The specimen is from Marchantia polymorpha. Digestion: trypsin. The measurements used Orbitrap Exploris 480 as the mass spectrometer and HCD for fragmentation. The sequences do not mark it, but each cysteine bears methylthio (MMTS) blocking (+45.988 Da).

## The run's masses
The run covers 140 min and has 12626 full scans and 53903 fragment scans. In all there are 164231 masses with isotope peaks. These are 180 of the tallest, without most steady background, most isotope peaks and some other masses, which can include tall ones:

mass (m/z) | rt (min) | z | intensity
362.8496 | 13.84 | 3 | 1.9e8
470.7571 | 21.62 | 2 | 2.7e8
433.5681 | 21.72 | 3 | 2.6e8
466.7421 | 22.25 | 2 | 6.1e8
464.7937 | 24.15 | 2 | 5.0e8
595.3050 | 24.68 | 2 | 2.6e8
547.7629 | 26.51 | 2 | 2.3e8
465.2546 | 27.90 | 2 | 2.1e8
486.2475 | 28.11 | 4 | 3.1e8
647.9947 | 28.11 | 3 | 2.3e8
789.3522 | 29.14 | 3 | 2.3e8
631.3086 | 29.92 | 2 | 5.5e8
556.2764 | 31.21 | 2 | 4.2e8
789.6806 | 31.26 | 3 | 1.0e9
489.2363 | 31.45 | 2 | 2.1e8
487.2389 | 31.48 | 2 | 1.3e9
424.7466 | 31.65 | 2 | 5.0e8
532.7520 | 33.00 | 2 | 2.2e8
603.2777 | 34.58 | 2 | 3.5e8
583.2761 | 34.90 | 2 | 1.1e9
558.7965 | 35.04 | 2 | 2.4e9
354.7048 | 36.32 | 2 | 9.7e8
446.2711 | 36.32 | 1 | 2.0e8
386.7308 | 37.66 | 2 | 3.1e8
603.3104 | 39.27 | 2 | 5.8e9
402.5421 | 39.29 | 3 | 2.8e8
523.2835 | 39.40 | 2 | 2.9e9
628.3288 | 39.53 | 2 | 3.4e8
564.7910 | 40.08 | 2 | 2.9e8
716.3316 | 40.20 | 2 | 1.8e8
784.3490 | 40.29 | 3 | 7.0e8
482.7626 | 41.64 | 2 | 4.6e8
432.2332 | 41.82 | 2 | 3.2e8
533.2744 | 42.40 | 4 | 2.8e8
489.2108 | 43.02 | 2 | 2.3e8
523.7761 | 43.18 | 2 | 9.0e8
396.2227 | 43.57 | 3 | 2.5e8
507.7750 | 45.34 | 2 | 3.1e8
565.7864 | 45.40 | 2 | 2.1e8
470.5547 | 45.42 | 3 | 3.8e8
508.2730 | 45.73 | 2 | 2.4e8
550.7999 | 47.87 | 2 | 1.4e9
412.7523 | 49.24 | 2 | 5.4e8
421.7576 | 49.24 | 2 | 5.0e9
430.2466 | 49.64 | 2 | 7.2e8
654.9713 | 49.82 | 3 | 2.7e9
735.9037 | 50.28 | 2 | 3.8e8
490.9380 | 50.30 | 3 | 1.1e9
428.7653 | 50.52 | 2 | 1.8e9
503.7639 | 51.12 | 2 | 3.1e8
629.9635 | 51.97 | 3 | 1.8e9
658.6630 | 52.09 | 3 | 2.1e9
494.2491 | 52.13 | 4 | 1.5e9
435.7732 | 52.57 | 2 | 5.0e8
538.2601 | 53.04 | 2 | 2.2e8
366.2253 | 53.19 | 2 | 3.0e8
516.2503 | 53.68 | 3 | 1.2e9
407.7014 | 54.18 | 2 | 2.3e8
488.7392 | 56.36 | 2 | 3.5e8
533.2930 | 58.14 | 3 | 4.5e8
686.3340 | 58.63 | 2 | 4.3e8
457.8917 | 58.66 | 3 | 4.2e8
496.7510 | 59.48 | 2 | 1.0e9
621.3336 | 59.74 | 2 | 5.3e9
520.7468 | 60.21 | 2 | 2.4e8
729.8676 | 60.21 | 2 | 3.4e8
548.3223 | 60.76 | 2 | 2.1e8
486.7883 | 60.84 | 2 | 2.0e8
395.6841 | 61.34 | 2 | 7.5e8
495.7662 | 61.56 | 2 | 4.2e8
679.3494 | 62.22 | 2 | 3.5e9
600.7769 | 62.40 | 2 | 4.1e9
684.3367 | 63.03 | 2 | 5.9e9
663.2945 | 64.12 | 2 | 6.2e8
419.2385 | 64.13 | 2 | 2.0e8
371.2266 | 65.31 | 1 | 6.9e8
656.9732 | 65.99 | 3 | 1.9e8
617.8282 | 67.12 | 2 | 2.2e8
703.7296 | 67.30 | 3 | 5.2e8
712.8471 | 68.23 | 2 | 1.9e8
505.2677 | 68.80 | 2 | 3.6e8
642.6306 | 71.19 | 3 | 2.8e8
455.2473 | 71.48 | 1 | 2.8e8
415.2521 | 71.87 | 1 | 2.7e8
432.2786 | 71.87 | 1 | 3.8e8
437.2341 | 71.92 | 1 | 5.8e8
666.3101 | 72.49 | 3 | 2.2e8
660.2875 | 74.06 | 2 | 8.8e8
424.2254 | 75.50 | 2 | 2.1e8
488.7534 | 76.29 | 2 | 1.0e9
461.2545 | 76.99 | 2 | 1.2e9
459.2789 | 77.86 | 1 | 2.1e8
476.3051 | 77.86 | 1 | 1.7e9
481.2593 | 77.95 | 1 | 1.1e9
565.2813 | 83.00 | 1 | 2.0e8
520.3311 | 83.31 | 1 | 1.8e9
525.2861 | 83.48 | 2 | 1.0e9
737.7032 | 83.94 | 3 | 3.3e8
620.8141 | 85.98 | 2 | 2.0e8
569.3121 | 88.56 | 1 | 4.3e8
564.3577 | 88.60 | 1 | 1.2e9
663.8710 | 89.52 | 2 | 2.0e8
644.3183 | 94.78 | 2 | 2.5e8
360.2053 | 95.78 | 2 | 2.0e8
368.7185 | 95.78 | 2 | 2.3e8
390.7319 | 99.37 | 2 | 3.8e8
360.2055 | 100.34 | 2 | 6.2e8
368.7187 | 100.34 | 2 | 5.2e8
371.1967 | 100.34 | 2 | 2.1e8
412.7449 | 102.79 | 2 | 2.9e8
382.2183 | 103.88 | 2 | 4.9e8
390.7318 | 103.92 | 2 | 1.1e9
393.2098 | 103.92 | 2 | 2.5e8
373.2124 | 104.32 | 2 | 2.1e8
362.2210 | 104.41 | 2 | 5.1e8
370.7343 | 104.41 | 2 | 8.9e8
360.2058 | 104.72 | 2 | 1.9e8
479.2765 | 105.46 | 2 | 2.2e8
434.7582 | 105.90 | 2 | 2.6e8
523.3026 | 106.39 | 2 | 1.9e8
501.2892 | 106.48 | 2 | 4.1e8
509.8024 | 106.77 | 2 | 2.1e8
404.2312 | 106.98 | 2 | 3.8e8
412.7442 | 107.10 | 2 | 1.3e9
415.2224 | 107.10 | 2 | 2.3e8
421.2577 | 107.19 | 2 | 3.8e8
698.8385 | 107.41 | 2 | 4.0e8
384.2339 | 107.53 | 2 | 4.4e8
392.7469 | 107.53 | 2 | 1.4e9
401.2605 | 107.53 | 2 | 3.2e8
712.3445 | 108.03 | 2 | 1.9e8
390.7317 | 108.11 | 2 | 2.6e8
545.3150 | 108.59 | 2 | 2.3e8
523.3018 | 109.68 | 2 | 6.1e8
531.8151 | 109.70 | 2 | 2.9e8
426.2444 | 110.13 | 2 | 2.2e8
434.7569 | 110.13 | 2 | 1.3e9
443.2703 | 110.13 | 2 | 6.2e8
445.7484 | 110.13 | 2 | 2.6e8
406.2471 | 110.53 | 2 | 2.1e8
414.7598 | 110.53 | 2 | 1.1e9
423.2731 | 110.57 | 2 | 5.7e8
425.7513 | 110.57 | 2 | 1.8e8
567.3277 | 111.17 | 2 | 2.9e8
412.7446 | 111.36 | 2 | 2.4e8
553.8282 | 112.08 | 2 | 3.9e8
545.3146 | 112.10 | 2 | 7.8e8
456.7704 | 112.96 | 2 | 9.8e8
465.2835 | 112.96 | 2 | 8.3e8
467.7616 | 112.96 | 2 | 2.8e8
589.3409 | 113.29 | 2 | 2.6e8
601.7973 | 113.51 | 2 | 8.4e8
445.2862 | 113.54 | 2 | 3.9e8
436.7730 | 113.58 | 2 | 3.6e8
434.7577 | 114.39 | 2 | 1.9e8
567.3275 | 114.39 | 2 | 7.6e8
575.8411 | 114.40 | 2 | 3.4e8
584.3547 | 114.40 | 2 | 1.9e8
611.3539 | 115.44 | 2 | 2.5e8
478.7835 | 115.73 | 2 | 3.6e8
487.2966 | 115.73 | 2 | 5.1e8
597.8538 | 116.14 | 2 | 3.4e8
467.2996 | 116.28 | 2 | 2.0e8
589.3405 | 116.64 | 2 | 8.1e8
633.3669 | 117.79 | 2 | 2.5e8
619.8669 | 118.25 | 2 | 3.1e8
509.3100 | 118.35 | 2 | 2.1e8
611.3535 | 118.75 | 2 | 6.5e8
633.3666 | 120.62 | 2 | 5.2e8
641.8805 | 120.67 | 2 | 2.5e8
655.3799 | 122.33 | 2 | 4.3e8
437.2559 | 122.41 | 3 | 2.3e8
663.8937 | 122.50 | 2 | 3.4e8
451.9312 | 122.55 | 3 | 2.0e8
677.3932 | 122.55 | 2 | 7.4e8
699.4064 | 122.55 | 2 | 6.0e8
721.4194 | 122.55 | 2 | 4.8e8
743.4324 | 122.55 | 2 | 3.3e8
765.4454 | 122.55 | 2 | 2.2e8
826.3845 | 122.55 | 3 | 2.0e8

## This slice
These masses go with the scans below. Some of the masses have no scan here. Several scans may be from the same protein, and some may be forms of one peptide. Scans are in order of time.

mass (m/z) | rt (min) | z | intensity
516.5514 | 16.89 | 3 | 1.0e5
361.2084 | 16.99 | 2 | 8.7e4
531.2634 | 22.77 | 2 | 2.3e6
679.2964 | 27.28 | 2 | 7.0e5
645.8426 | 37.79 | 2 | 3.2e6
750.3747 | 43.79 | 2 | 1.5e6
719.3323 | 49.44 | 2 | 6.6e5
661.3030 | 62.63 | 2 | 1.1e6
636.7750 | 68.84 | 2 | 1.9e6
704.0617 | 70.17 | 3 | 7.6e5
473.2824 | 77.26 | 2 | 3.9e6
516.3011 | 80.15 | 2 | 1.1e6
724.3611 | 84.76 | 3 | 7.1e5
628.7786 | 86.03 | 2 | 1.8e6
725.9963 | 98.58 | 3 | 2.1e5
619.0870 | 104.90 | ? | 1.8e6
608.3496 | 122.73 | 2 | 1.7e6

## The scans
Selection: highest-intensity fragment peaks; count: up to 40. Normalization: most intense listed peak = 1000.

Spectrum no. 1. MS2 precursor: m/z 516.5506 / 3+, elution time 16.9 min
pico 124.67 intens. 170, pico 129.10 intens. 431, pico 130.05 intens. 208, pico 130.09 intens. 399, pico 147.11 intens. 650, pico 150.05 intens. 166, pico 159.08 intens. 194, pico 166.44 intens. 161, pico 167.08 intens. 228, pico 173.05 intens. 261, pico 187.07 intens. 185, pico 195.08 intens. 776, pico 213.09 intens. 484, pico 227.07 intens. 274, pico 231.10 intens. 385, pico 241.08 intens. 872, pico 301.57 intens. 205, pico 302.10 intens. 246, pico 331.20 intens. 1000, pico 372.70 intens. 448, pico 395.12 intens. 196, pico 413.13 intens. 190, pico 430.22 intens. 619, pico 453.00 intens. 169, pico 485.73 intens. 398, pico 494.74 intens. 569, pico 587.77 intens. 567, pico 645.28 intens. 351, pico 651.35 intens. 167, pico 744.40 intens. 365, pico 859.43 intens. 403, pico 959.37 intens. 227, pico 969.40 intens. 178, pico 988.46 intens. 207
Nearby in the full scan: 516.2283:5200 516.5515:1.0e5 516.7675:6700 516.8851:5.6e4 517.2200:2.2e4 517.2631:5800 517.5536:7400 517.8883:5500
Peak labels: y1 at 147.11, y3 at 331.20, y7 at 744.40, y7^2+ at 372.70, y8 at 859.43, y8^2+ at 430.22, y9 at 988.46, y9^2+ at 494.74, y11^2+ at 587.77, y12^2+ at 645.28, y1-18 at 129.10, y1-17 at 130.09, y9-18^2+ at 485.73, b2-18 at 241.08, b4-18 at 413.13, a2 at 231.10, int GE-28 at 159.08, int DG at 173.05, int GE at 187.07, int EDG at 302.10
Hits: {"EEDGEEN[Deamidated]GRAEPSK": 0.99}

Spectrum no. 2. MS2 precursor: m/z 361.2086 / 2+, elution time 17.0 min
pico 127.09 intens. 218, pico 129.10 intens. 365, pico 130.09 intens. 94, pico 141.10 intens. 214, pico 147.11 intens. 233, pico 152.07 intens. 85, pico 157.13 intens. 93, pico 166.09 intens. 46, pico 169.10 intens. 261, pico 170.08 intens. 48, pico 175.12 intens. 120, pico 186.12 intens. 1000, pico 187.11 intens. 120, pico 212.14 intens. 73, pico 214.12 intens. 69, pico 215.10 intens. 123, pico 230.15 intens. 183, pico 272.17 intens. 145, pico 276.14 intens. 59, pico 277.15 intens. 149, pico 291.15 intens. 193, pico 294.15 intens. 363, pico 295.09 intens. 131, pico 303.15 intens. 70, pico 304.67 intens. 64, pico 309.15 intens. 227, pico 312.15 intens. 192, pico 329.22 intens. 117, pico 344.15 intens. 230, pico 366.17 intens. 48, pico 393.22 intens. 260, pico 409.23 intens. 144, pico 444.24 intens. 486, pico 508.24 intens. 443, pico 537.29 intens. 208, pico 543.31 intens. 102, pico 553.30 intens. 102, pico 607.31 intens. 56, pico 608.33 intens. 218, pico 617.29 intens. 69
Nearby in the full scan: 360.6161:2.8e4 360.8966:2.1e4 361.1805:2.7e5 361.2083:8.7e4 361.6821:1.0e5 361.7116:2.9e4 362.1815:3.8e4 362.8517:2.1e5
Peak labels: no ion series assigned
Hits: unidentified

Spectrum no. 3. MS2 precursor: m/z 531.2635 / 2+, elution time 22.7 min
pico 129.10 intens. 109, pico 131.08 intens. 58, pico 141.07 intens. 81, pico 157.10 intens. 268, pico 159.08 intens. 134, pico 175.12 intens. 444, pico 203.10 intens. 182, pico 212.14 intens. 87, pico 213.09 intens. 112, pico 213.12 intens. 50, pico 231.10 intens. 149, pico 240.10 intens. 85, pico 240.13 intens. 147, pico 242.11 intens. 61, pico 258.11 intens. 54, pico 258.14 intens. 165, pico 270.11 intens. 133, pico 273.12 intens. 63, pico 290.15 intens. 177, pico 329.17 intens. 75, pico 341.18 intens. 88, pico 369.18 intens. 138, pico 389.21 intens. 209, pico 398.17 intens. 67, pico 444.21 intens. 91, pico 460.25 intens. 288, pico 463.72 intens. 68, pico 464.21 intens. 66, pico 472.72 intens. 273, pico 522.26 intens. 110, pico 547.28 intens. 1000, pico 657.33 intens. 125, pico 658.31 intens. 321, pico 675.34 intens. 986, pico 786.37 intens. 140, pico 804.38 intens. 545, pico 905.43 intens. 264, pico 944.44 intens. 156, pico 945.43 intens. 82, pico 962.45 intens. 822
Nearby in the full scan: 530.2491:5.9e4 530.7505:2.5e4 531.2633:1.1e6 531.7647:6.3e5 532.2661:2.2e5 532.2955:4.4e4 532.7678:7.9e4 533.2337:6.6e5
Peak labels: y1 at 175.12, y2 at 290.15, y3 at 389.21, y4 at 460.25, y5 at 547.28, y6 at 675.34, y7 at 804.38, y8 at 905.43, y9 at 962.45, b2 at 157.10, b3 at 258.14, y2-17 at 273.12, y6-18 at 657.33, y6-17 at 658.31, y6-18^2+ at 329.17, y7-18 at 786.37, y8-18^2+ at 444.21, y9-18 at 944.44, y9-17 at 945.43, y9-18^2+ at 472.72, b3-18 at 240.13, b4-18 at 369.18, a2 at 129.10, prec-18^2+ at 522.26, int GT-28 at 131.08, int GT-18 at 141.07, int GT at 159.08, int TE-28 at 203.10, int TE-18 at 213.09, int TE at 231.10, int EQ-18 at 240.10, int EQ at 258.11
Hits: {"VGTEQSAVDR": 0.99}

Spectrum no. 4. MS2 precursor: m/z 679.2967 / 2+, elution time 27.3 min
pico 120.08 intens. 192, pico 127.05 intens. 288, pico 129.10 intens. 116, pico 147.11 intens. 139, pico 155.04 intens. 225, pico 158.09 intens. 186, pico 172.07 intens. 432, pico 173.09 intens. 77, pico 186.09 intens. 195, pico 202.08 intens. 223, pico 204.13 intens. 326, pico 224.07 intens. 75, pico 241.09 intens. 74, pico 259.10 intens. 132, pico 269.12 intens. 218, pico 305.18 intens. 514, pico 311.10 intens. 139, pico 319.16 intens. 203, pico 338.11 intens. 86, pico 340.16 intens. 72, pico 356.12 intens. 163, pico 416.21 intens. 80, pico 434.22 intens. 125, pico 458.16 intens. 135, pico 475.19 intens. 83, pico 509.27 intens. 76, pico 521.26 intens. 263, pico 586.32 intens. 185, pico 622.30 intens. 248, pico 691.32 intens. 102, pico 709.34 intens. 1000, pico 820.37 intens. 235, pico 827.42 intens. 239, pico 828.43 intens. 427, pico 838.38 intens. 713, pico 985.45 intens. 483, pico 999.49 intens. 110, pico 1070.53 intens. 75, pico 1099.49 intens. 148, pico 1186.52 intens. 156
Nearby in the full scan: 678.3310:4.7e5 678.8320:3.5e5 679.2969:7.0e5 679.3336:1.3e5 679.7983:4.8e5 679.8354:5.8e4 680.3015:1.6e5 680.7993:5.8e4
Peak labels: y1 at 147.11, y2 at 204.13, y3 at 305.18, y4 at 434.22, y5 at 521.26, y6 at 622.30, y7 at 709.34, y8 at 838.38, y9 at 985.45, y10 at 1099.49, y11 at 1186.52, b2 at 172.07, b3 at 259.10, y1-18 at 129.10, y4-18 at 416.21, y7-18 at 691.32, y8-18 at 820.37, b2-17 at 155.04, b3-18 at 241.09, b4-17 at 356.12, int NS at 202.08, imm. F at 120.08
Hits: {"GNSNFESTSETGK": 0.99}

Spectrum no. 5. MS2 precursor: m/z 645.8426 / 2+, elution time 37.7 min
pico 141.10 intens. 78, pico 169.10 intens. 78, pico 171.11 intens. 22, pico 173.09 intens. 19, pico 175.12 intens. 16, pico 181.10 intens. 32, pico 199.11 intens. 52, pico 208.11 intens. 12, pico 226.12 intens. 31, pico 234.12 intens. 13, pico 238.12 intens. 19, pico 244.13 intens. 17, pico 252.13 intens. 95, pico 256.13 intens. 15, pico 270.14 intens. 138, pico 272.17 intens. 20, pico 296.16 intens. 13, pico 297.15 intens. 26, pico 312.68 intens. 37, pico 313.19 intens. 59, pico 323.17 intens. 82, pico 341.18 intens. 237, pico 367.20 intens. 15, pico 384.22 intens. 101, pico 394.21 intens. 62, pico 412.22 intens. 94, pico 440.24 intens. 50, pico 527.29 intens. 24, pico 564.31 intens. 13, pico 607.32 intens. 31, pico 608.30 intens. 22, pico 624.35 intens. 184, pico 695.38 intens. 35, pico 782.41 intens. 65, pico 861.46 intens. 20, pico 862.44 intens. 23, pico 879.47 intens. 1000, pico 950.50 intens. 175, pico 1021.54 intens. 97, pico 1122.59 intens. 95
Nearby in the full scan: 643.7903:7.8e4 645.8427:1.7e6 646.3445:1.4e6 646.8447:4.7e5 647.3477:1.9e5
Peak labels: y1 at 175.12, y2 at 272.17, y5 at 527.29, y6 at 624.35, y7 at 695.38, y8 at 782.41, y9 at 879.47, y9^2+ at 440.24, y10 at 950.50, y11 at 1021.54, y12 at 1122.59, b2 at 169.10, b3 at 270.14, b4 at 341.18, b5 at 412.22, y6-17 at 607.32, y9-17 at 862.44, b3-18 at 252.13, b4-18 at 323.17, b5-18 at 394.21, a2 at 141.10, a4 at 313.19, a5 at 384.22, int PT-28 at 171.11, int TA at 173.09, int PT-18 at 181.10, int PT at 199.11, int TAA-18 at 226.12, int APS-18 at 238.12, int TAA at 244.13, int APS at 256.13
Hits: {"APTAAPSAPPSAPR": 0.99}

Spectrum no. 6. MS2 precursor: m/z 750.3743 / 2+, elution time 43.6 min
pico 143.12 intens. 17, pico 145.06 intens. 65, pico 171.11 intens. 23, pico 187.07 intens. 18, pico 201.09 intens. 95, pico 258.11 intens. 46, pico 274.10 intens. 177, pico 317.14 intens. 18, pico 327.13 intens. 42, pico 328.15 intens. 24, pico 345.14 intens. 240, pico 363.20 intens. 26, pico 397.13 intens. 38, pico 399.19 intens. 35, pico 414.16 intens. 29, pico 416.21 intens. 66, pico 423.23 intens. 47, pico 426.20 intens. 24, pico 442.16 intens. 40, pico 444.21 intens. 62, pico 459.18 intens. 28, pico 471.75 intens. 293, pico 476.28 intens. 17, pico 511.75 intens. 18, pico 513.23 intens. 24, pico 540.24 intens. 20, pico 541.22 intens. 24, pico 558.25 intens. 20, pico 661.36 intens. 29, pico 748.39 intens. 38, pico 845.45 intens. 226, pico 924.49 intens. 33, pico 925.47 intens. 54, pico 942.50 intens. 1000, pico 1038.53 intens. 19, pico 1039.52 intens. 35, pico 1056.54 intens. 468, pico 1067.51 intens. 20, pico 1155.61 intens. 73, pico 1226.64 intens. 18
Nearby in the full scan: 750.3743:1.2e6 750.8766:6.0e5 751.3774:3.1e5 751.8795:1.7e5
Peak labels: y3 at 363.20, y4 at 476.28, y6 at 661.36, y7 at 748.39, y8 at 845.45, y8^2+ at 423.23, y9 at 942.50, y9^2+ at 471.75, y10 at 1056.54, y11 at 1155.61, y12 at 1226.64, b2 at 145.06, b3 at 274.10, b4 at 345.14, b5 at 444.21, b6 at 558.25, y9-18 at 924.49, y9-17 at 925.47, y10-18 at 1038.53, y10-17 at 1039.52, b4-18 at 327.13, b5-18 at 426.20, b6-18 at 540.24, b6-17 at 541.22, a4 at 317.14, a5 at 416.21, int AV-28 at 143.12, int AV at 171.11, int GE at 187.07, int EA at 201.09, int GEA at 258.11
Hits: {"SGEAVNPPSGQITSR": 0.99}

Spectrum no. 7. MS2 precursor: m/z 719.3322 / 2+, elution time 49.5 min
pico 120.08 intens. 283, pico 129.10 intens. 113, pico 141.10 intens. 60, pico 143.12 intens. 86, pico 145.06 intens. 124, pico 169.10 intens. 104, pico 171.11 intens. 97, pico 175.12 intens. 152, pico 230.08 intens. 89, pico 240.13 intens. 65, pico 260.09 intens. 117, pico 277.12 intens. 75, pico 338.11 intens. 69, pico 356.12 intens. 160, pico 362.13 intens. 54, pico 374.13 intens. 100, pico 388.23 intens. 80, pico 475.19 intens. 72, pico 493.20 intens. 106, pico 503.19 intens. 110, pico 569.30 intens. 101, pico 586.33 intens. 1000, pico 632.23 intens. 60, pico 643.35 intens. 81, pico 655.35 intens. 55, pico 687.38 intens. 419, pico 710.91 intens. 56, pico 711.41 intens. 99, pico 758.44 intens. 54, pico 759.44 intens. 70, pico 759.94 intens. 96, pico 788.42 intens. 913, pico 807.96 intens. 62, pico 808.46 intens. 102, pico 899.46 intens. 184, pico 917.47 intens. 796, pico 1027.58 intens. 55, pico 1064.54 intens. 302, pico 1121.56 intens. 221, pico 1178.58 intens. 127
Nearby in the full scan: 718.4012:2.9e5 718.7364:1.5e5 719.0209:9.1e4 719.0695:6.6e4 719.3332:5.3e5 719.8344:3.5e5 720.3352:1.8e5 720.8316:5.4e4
Peak labels: y1 at 175.12, y4 at 388.23, y6 at 586.33, y7 at 687.38, y8 at 788.42, y9 at 917.47, y10 at 1064.54, y11 at 1121.56, y12 at 1178.58, b2 at 145.06, b3 at 260.09, b5 at 374.13, y6-17 at 569.30, y9-18 at 899.46, b5-18 at 356.12, b6-18 at 503.19, b7-18 at 632.23, int GDG at 230.08, int FE at 277.12, imm. F at 120.08
Hits: {"SGDGGFETTPTGGVR": 0.99}

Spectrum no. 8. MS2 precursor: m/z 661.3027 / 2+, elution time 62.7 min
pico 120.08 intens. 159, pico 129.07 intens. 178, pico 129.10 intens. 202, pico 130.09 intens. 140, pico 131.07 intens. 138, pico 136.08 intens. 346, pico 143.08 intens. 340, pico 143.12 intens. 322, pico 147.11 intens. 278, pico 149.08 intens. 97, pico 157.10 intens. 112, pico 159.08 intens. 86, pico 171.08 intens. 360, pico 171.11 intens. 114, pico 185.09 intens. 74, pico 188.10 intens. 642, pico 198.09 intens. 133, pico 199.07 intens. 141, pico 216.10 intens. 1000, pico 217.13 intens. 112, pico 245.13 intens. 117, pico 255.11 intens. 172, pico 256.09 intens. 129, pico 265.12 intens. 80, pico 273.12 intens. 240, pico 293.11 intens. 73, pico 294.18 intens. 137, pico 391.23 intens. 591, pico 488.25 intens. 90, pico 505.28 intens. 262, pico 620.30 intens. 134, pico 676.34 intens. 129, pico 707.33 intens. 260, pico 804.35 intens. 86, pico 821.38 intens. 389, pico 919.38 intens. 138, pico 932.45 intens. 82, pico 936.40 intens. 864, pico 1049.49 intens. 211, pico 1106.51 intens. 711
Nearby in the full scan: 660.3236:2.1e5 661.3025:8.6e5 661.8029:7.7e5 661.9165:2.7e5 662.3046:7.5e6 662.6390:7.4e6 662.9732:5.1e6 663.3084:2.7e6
Peak labels: y1 at 147.11, y2 at 294.18, y3 at 391.23, y4 at 505.28, y5 at 620.30, y6 at 707.33, y7 at 821.38, y8 at 936.40, y9 at 1049.49, y10 at 1106.51, b2 at 216.10, b3 at 273.12, y1-18 at 129.10, y1-17 at 130.09, y4-17 at 488.25, y7-17 at 804.35, y8-17 at 919.38, b2-18 at 198.09, b2-17 at 199.07, b3-18 at 255.11, b3-17 at 256.09, a2 at 188.10, int GL-28 at 143.12, int TG at 159.08, int GL at 171.11, int PF-28 at 217.13, int PF at 245.13, imm. F at 120.08
Hits: {"NTGLDNSDNPFK": 0.99}

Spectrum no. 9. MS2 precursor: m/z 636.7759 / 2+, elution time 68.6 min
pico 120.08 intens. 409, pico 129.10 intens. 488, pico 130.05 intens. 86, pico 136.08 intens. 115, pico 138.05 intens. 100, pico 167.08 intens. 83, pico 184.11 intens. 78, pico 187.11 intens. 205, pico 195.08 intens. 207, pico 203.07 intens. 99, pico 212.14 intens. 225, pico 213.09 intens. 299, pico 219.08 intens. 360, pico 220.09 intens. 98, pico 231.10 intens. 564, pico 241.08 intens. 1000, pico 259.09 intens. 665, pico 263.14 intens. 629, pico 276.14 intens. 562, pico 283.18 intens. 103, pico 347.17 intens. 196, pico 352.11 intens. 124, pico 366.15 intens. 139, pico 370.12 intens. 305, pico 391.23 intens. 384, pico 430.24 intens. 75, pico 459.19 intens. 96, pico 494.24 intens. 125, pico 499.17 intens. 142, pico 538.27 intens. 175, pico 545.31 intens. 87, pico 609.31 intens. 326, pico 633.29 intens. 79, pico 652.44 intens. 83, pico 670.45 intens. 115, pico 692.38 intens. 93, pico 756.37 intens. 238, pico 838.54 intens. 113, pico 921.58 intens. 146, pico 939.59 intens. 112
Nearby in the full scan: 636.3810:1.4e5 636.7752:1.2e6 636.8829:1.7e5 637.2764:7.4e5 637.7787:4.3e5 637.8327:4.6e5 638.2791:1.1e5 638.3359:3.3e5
Peak labels: y2 at 263.14, y3 at 391.23, y4 at 538.27, y5 at 609.31, y6 at 756.37, b2 at 259.09, y5-64 at 545.31, y6-64 at 692.38, b2-18 at 241.08, b3-18 at 370.12, b4-18 at 499.17, a2 at 231.10, int AM[Oxidation] at 219.08, int M[Oxidation]K at 276.14, int AM[Oxidation]K at 347.17, int FAM[Oxidation] at 366.15, int FAM[Oxidation]K at 494.24, imm. F at 120.08
Hits: {"EEEEFAM[Oxidation]KPF": 0.99}

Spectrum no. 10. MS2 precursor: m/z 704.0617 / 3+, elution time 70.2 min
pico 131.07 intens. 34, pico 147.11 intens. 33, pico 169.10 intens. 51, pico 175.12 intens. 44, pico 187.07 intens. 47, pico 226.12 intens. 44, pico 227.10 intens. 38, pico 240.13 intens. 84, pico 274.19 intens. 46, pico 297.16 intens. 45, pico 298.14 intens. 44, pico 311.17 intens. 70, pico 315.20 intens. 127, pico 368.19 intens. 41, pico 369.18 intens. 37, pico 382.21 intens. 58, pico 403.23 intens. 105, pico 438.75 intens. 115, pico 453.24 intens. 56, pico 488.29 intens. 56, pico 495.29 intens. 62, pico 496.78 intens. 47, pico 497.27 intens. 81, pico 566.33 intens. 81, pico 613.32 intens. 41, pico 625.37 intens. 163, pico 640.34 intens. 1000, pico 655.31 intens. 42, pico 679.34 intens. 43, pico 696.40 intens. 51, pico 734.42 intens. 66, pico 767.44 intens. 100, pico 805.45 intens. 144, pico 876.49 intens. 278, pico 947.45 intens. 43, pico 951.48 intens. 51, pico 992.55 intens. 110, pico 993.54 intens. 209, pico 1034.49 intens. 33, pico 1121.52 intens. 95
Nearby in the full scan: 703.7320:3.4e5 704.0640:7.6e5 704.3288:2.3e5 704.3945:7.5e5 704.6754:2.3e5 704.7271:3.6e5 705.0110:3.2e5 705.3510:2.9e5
Peak labels: no ion series assigned
Hits: no peptide assigned

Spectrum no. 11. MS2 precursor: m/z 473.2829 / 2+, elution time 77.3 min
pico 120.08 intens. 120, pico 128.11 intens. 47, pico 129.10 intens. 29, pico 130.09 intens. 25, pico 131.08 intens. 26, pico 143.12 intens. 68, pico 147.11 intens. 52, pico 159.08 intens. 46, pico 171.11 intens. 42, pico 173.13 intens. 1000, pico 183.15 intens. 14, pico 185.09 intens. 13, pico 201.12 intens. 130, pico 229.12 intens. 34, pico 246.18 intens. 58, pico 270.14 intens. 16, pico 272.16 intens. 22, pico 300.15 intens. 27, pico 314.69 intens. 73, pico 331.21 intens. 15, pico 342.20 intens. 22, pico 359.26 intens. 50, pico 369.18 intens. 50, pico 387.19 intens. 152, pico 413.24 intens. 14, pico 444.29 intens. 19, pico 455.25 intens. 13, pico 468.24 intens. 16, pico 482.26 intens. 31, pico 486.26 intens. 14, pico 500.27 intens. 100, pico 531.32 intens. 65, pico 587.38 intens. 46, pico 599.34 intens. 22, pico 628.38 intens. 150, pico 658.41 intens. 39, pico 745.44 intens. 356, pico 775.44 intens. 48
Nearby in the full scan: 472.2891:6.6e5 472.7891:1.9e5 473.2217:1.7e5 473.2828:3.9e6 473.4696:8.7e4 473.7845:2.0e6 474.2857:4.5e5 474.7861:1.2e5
Peak labels: y1 at 147.11, y2 at 246.18, y3 at 359.26, y5 at 587.38, y6 at 658.41, y7 at 745.44, b2 at 201.12, y1-18 at 129.10, y1-17 at 130.09, b3-18 at 270.14, a2 at 173.13, int SA-28 at 131.08, int SA at 159.08, int LD at 229.12, int ISA at 272.16, int ALD at 300.15, int LDL at 342.20, int SALD at 387.19, int ALDL at 413.24
Hits: {"SISALDLVK": 0.99}

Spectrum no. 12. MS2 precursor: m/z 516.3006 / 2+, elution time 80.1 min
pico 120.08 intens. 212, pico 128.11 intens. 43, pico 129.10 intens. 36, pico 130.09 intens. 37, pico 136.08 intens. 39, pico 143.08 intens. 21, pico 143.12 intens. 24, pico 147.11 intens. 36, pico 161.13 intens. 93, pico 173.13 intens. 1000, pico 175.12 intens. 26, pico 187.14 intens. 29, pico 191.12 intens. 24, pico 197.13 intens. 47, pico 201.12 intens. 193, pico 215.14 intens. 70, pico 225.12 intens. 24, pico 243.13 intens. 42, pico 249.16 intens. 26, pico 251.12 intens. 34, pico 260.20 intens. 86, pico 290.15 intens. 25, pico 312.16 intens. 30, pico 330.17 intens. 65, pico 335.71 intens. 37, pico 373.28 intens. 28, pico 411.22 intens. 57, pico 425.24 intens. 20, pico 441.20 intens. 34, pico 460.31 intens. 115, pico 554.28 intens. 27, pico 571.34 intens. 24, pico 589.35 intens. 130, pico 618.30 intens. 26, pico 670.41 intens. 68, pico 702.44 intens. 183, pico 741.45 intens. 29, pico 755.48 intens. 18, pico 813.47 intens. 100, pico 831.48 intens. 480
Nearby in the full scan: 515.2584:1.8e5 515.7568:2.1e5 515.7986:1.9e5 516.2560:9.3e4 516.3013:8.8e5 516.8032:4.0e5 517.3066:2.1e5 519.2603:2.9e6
Peak labels: y1 at 147.11, y2 at 260.20, y6 at 670.41, y6^2+ at 335.71, y7 at 741.45, b2 at 143.08, b3 at 290.15, y1-18 at 129.10, y1-17 at 130.09, imm. F at 120.08
Hits: {"AAFAPLEAIK at M+1": 0.75, "LSEIISLEK": 0.15}

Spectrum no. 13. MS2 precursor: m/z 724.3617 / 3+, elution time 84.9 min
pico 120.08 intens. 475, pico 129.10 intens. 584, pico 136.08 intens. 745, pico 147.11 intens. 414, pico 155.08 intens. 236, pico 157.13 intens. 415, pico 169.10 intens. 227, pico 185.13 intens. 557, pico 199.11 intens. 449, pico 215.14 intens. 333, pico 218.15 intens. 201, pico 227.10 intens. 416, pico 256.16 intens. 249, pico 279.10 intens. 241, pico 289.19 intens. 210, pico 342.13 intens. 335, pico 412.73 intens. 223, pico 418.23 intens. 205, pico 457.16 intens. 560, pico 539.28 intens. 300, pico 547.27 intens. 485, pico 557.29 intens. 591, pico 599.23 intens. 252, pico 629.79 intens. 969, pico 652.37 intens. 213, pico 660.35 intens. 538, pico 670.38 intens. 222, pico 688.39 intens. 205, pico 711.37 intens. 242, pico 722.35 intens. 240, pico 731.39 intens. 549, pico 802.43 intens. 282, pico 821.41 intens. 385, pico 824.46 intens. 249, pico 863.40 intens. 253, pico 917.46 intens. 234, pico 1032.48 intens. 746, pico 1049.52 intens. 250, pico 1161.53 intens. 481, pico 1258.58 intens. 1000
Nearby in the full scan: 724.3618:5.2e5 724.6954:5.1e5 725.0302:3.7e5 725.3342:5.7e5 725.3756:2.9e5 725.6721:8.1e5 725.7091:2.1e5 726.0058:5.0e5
Peak labels: y1 at 147.11, y2 at 218.15, y3 at 289.19, y4 at 418.23, y5 at 547.27, y6 at 660.35, y7 at 731.39, y8 at 802.43, y9 at 917.46, y10 at 1032.48, y11 at 1161.53, y12 at 1258.58, y12^2+ at 629.79, b2 at 185.13, b3 at 256.16, b6 at 557.29, b7 at 670.38, y1-18 at 129.10, b6-18 at 539.28, b7-18 at 652.37, b9-18 at 824.46, a2 at 157.13, int AP at 169.10, int PE-28 at 199.11, int PE at 227.10, int PED at 342.13, int PEDD at 457.16, int PEDDAA at 599.23
Hits: {"LAATEALATAPEDDAAIEEAAK": 0.99}

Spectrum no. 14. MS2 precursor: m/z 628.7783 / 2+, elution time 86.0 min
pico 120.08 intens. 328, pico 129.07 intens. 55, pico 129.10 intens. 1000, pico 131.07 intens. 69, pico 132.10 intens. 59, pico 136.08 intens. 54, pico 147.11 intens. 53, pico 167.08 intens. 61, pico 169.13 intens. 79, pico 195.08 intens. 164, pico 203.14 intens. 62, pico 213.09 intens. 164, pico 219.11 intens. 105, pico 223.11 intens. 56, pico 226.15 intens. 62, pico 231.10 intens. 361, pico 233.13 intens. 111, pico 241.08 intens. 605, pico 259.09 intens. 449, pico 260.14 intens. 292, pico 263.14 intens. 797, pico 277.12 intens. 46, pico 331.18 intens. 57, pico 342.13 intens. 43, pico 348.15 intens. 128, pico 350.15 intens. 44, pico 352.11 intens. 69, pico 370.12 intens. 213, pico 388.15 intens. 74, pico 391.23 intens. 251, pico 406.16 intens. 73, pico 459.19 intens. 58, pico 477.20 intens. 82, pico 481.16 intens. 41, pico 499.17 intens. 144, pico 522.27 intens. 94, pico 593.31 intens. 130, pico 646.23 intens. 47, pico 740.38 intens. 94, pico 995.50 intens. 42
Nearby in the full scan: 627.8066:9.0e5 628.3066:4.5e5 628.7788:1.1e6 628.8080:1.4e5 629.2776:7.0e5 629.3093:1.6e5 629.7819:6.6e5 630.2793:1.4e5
Compared with scan 9, the neutral mass is about 16.00 Da lighter. Shared peaks include scan 9's b2, y2 and y3. Shifted by that mass: scan 9's y4 to 522.27, y5 to 593.31, y6 to 740.38.
Peak labels: y2 at 263.14, y3 at 391.23, y4 at 522.27, y5 at 593.31, y6 at 740.38, b2 at 259.09, b2-18 at 241.08, b3-18 at 370.12, b4-18 at 499.17, b5-18 at 646.23, a2 at 231.10, int FA at 219.11, int KP at 226.15, int MK at 260.14, int EF at 277.12, int AMK at 331.18, int EFA at 348.15, int FAM at 350.15, int EEF at 406.16, int EEFA at 477.20, imm. F at 120.08
Hits: {"EEEEFAMKPF": 0.99}

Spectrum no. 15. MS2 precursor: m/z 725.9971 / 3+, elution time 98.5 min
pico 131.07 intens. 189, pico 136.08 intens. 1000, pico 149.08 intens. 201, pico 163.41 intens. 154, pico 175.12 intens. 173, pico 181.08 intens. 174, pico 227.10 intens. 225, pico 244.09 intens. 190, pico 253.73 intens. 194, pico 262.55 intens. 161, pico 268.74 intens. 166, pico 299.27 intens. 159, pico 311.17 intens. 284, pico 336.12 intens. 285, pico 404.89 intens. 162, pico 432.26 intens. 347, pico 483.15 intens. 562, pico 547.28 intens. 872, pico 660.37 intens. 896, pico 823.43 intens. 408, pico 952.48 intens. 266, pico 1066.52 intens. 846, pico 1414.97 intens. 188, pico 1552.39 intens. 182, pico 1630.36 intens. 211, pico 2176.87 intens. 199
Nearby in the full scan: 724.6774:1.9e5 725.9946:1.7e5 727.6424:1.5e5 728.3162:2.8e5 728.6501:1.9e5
Peak labels: y1 at 175.12, y4 at 432.26, y5 at 547.28, y6 at 660.37, y7 at 823.43, y8 at 952.48, y9 at 1066.52, b3 at 336.12, b4 at 483.15, int NE at 244.09, int PVN at 311.17, imm. Y at 136.08
Hits: {"DGYM[Oxidation]ISSGSPVNEYIDSAVR": 0.90}

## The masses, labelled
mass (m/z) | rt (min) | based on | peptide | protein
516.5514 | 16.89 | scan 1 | EEDGEEN[Deamidated]GRAEPSK | LisH domain-containing protein (A0AAF6BVZ2)
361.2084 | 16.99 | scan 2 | not assigned | -
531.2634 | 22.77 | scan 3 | VGTEQSAVDR | LisH domain-containing protein (A0AAF6BVZ2)
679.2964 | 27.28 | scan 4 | GNSNFESTSETGK | LisH domain-containing protein (A0AAF6BVZ2)
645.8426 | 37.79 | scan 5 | APTAAPSAPPSAPR | C-CAP/cofactor C-like domain-containing protein (A0A176VNS2)
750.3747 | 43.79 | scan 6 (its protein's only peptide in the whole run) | SGEAVNPPSGQITSR | DUF668 domain-containing protein (A0AAF6AKT4) (rests on one peptide)
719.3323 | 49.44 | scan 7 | SGDGGFETTPTGGVR | LisH domain-containing protein (A0AAF6BVZ2)
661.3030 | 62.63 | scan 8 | NTGLDNSDNPFK | LisH domain-containing protein (A0AAF6BVZ2)
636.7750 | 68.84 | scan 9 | EEEEFAM[Oxidation]KPF | 30S ribosomal protein S3, chloroplastic (A0A176VRR6)
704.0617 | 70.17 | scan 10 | not assigned | -
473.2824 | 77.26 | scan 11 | SISALDLVK | C-CAP/cofactor C-like domain-containing protein (A0A176VNS2)
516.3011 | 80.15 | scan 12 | AAFAPLEAIK at M+1 (uncertain) | LisH domain-containing protein (A0AAF6BVZ2), if the peptide is right
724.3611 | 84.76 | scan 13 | LAATEALATAPEDDAAIEEAAK | LisH domain-containing protein (A0AAF6BVZ2)
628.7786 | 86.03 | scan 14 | EEEEFAMKPF | 30S ribosomal protein S3, chloroplastic (A0A176VRR6)
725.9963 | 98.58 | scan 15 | DGYM[Oxidation]ISSGSPVNEYIDSAVR | 30S ribosomal protein S3, chloroplastic (A0A176VRR6)
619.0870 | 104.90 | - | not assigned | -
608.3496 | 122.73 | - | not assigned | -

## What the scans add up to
- Scans 1, 3, 4, 7, 8 and 13: 6 peptides of LisH domain-containing protein (Mp_7g04090, A0AAF6BVZ2). These scans cover residues 293-302, 380-393, 412-426, 440-452, 527-548 and 1388-1399 of its 2068 residues. Scan 12 may belong here too.
- Scans 5 and 11: 2 peptides of C-CAP/cofactor C-like domain-containing protein (AXG93_613s1030, A0A176VNS2). These scans cover residues 41-49 and 251-264 of its 520 residues.
- Scans 9, 14 and 15: 2 peptides of 30S ribosomal protein S3, chloroplastic (AXG93_2930s1060, A0A176VRR6). These scans cover residues 182-201 and 243-252 of its 260 residues.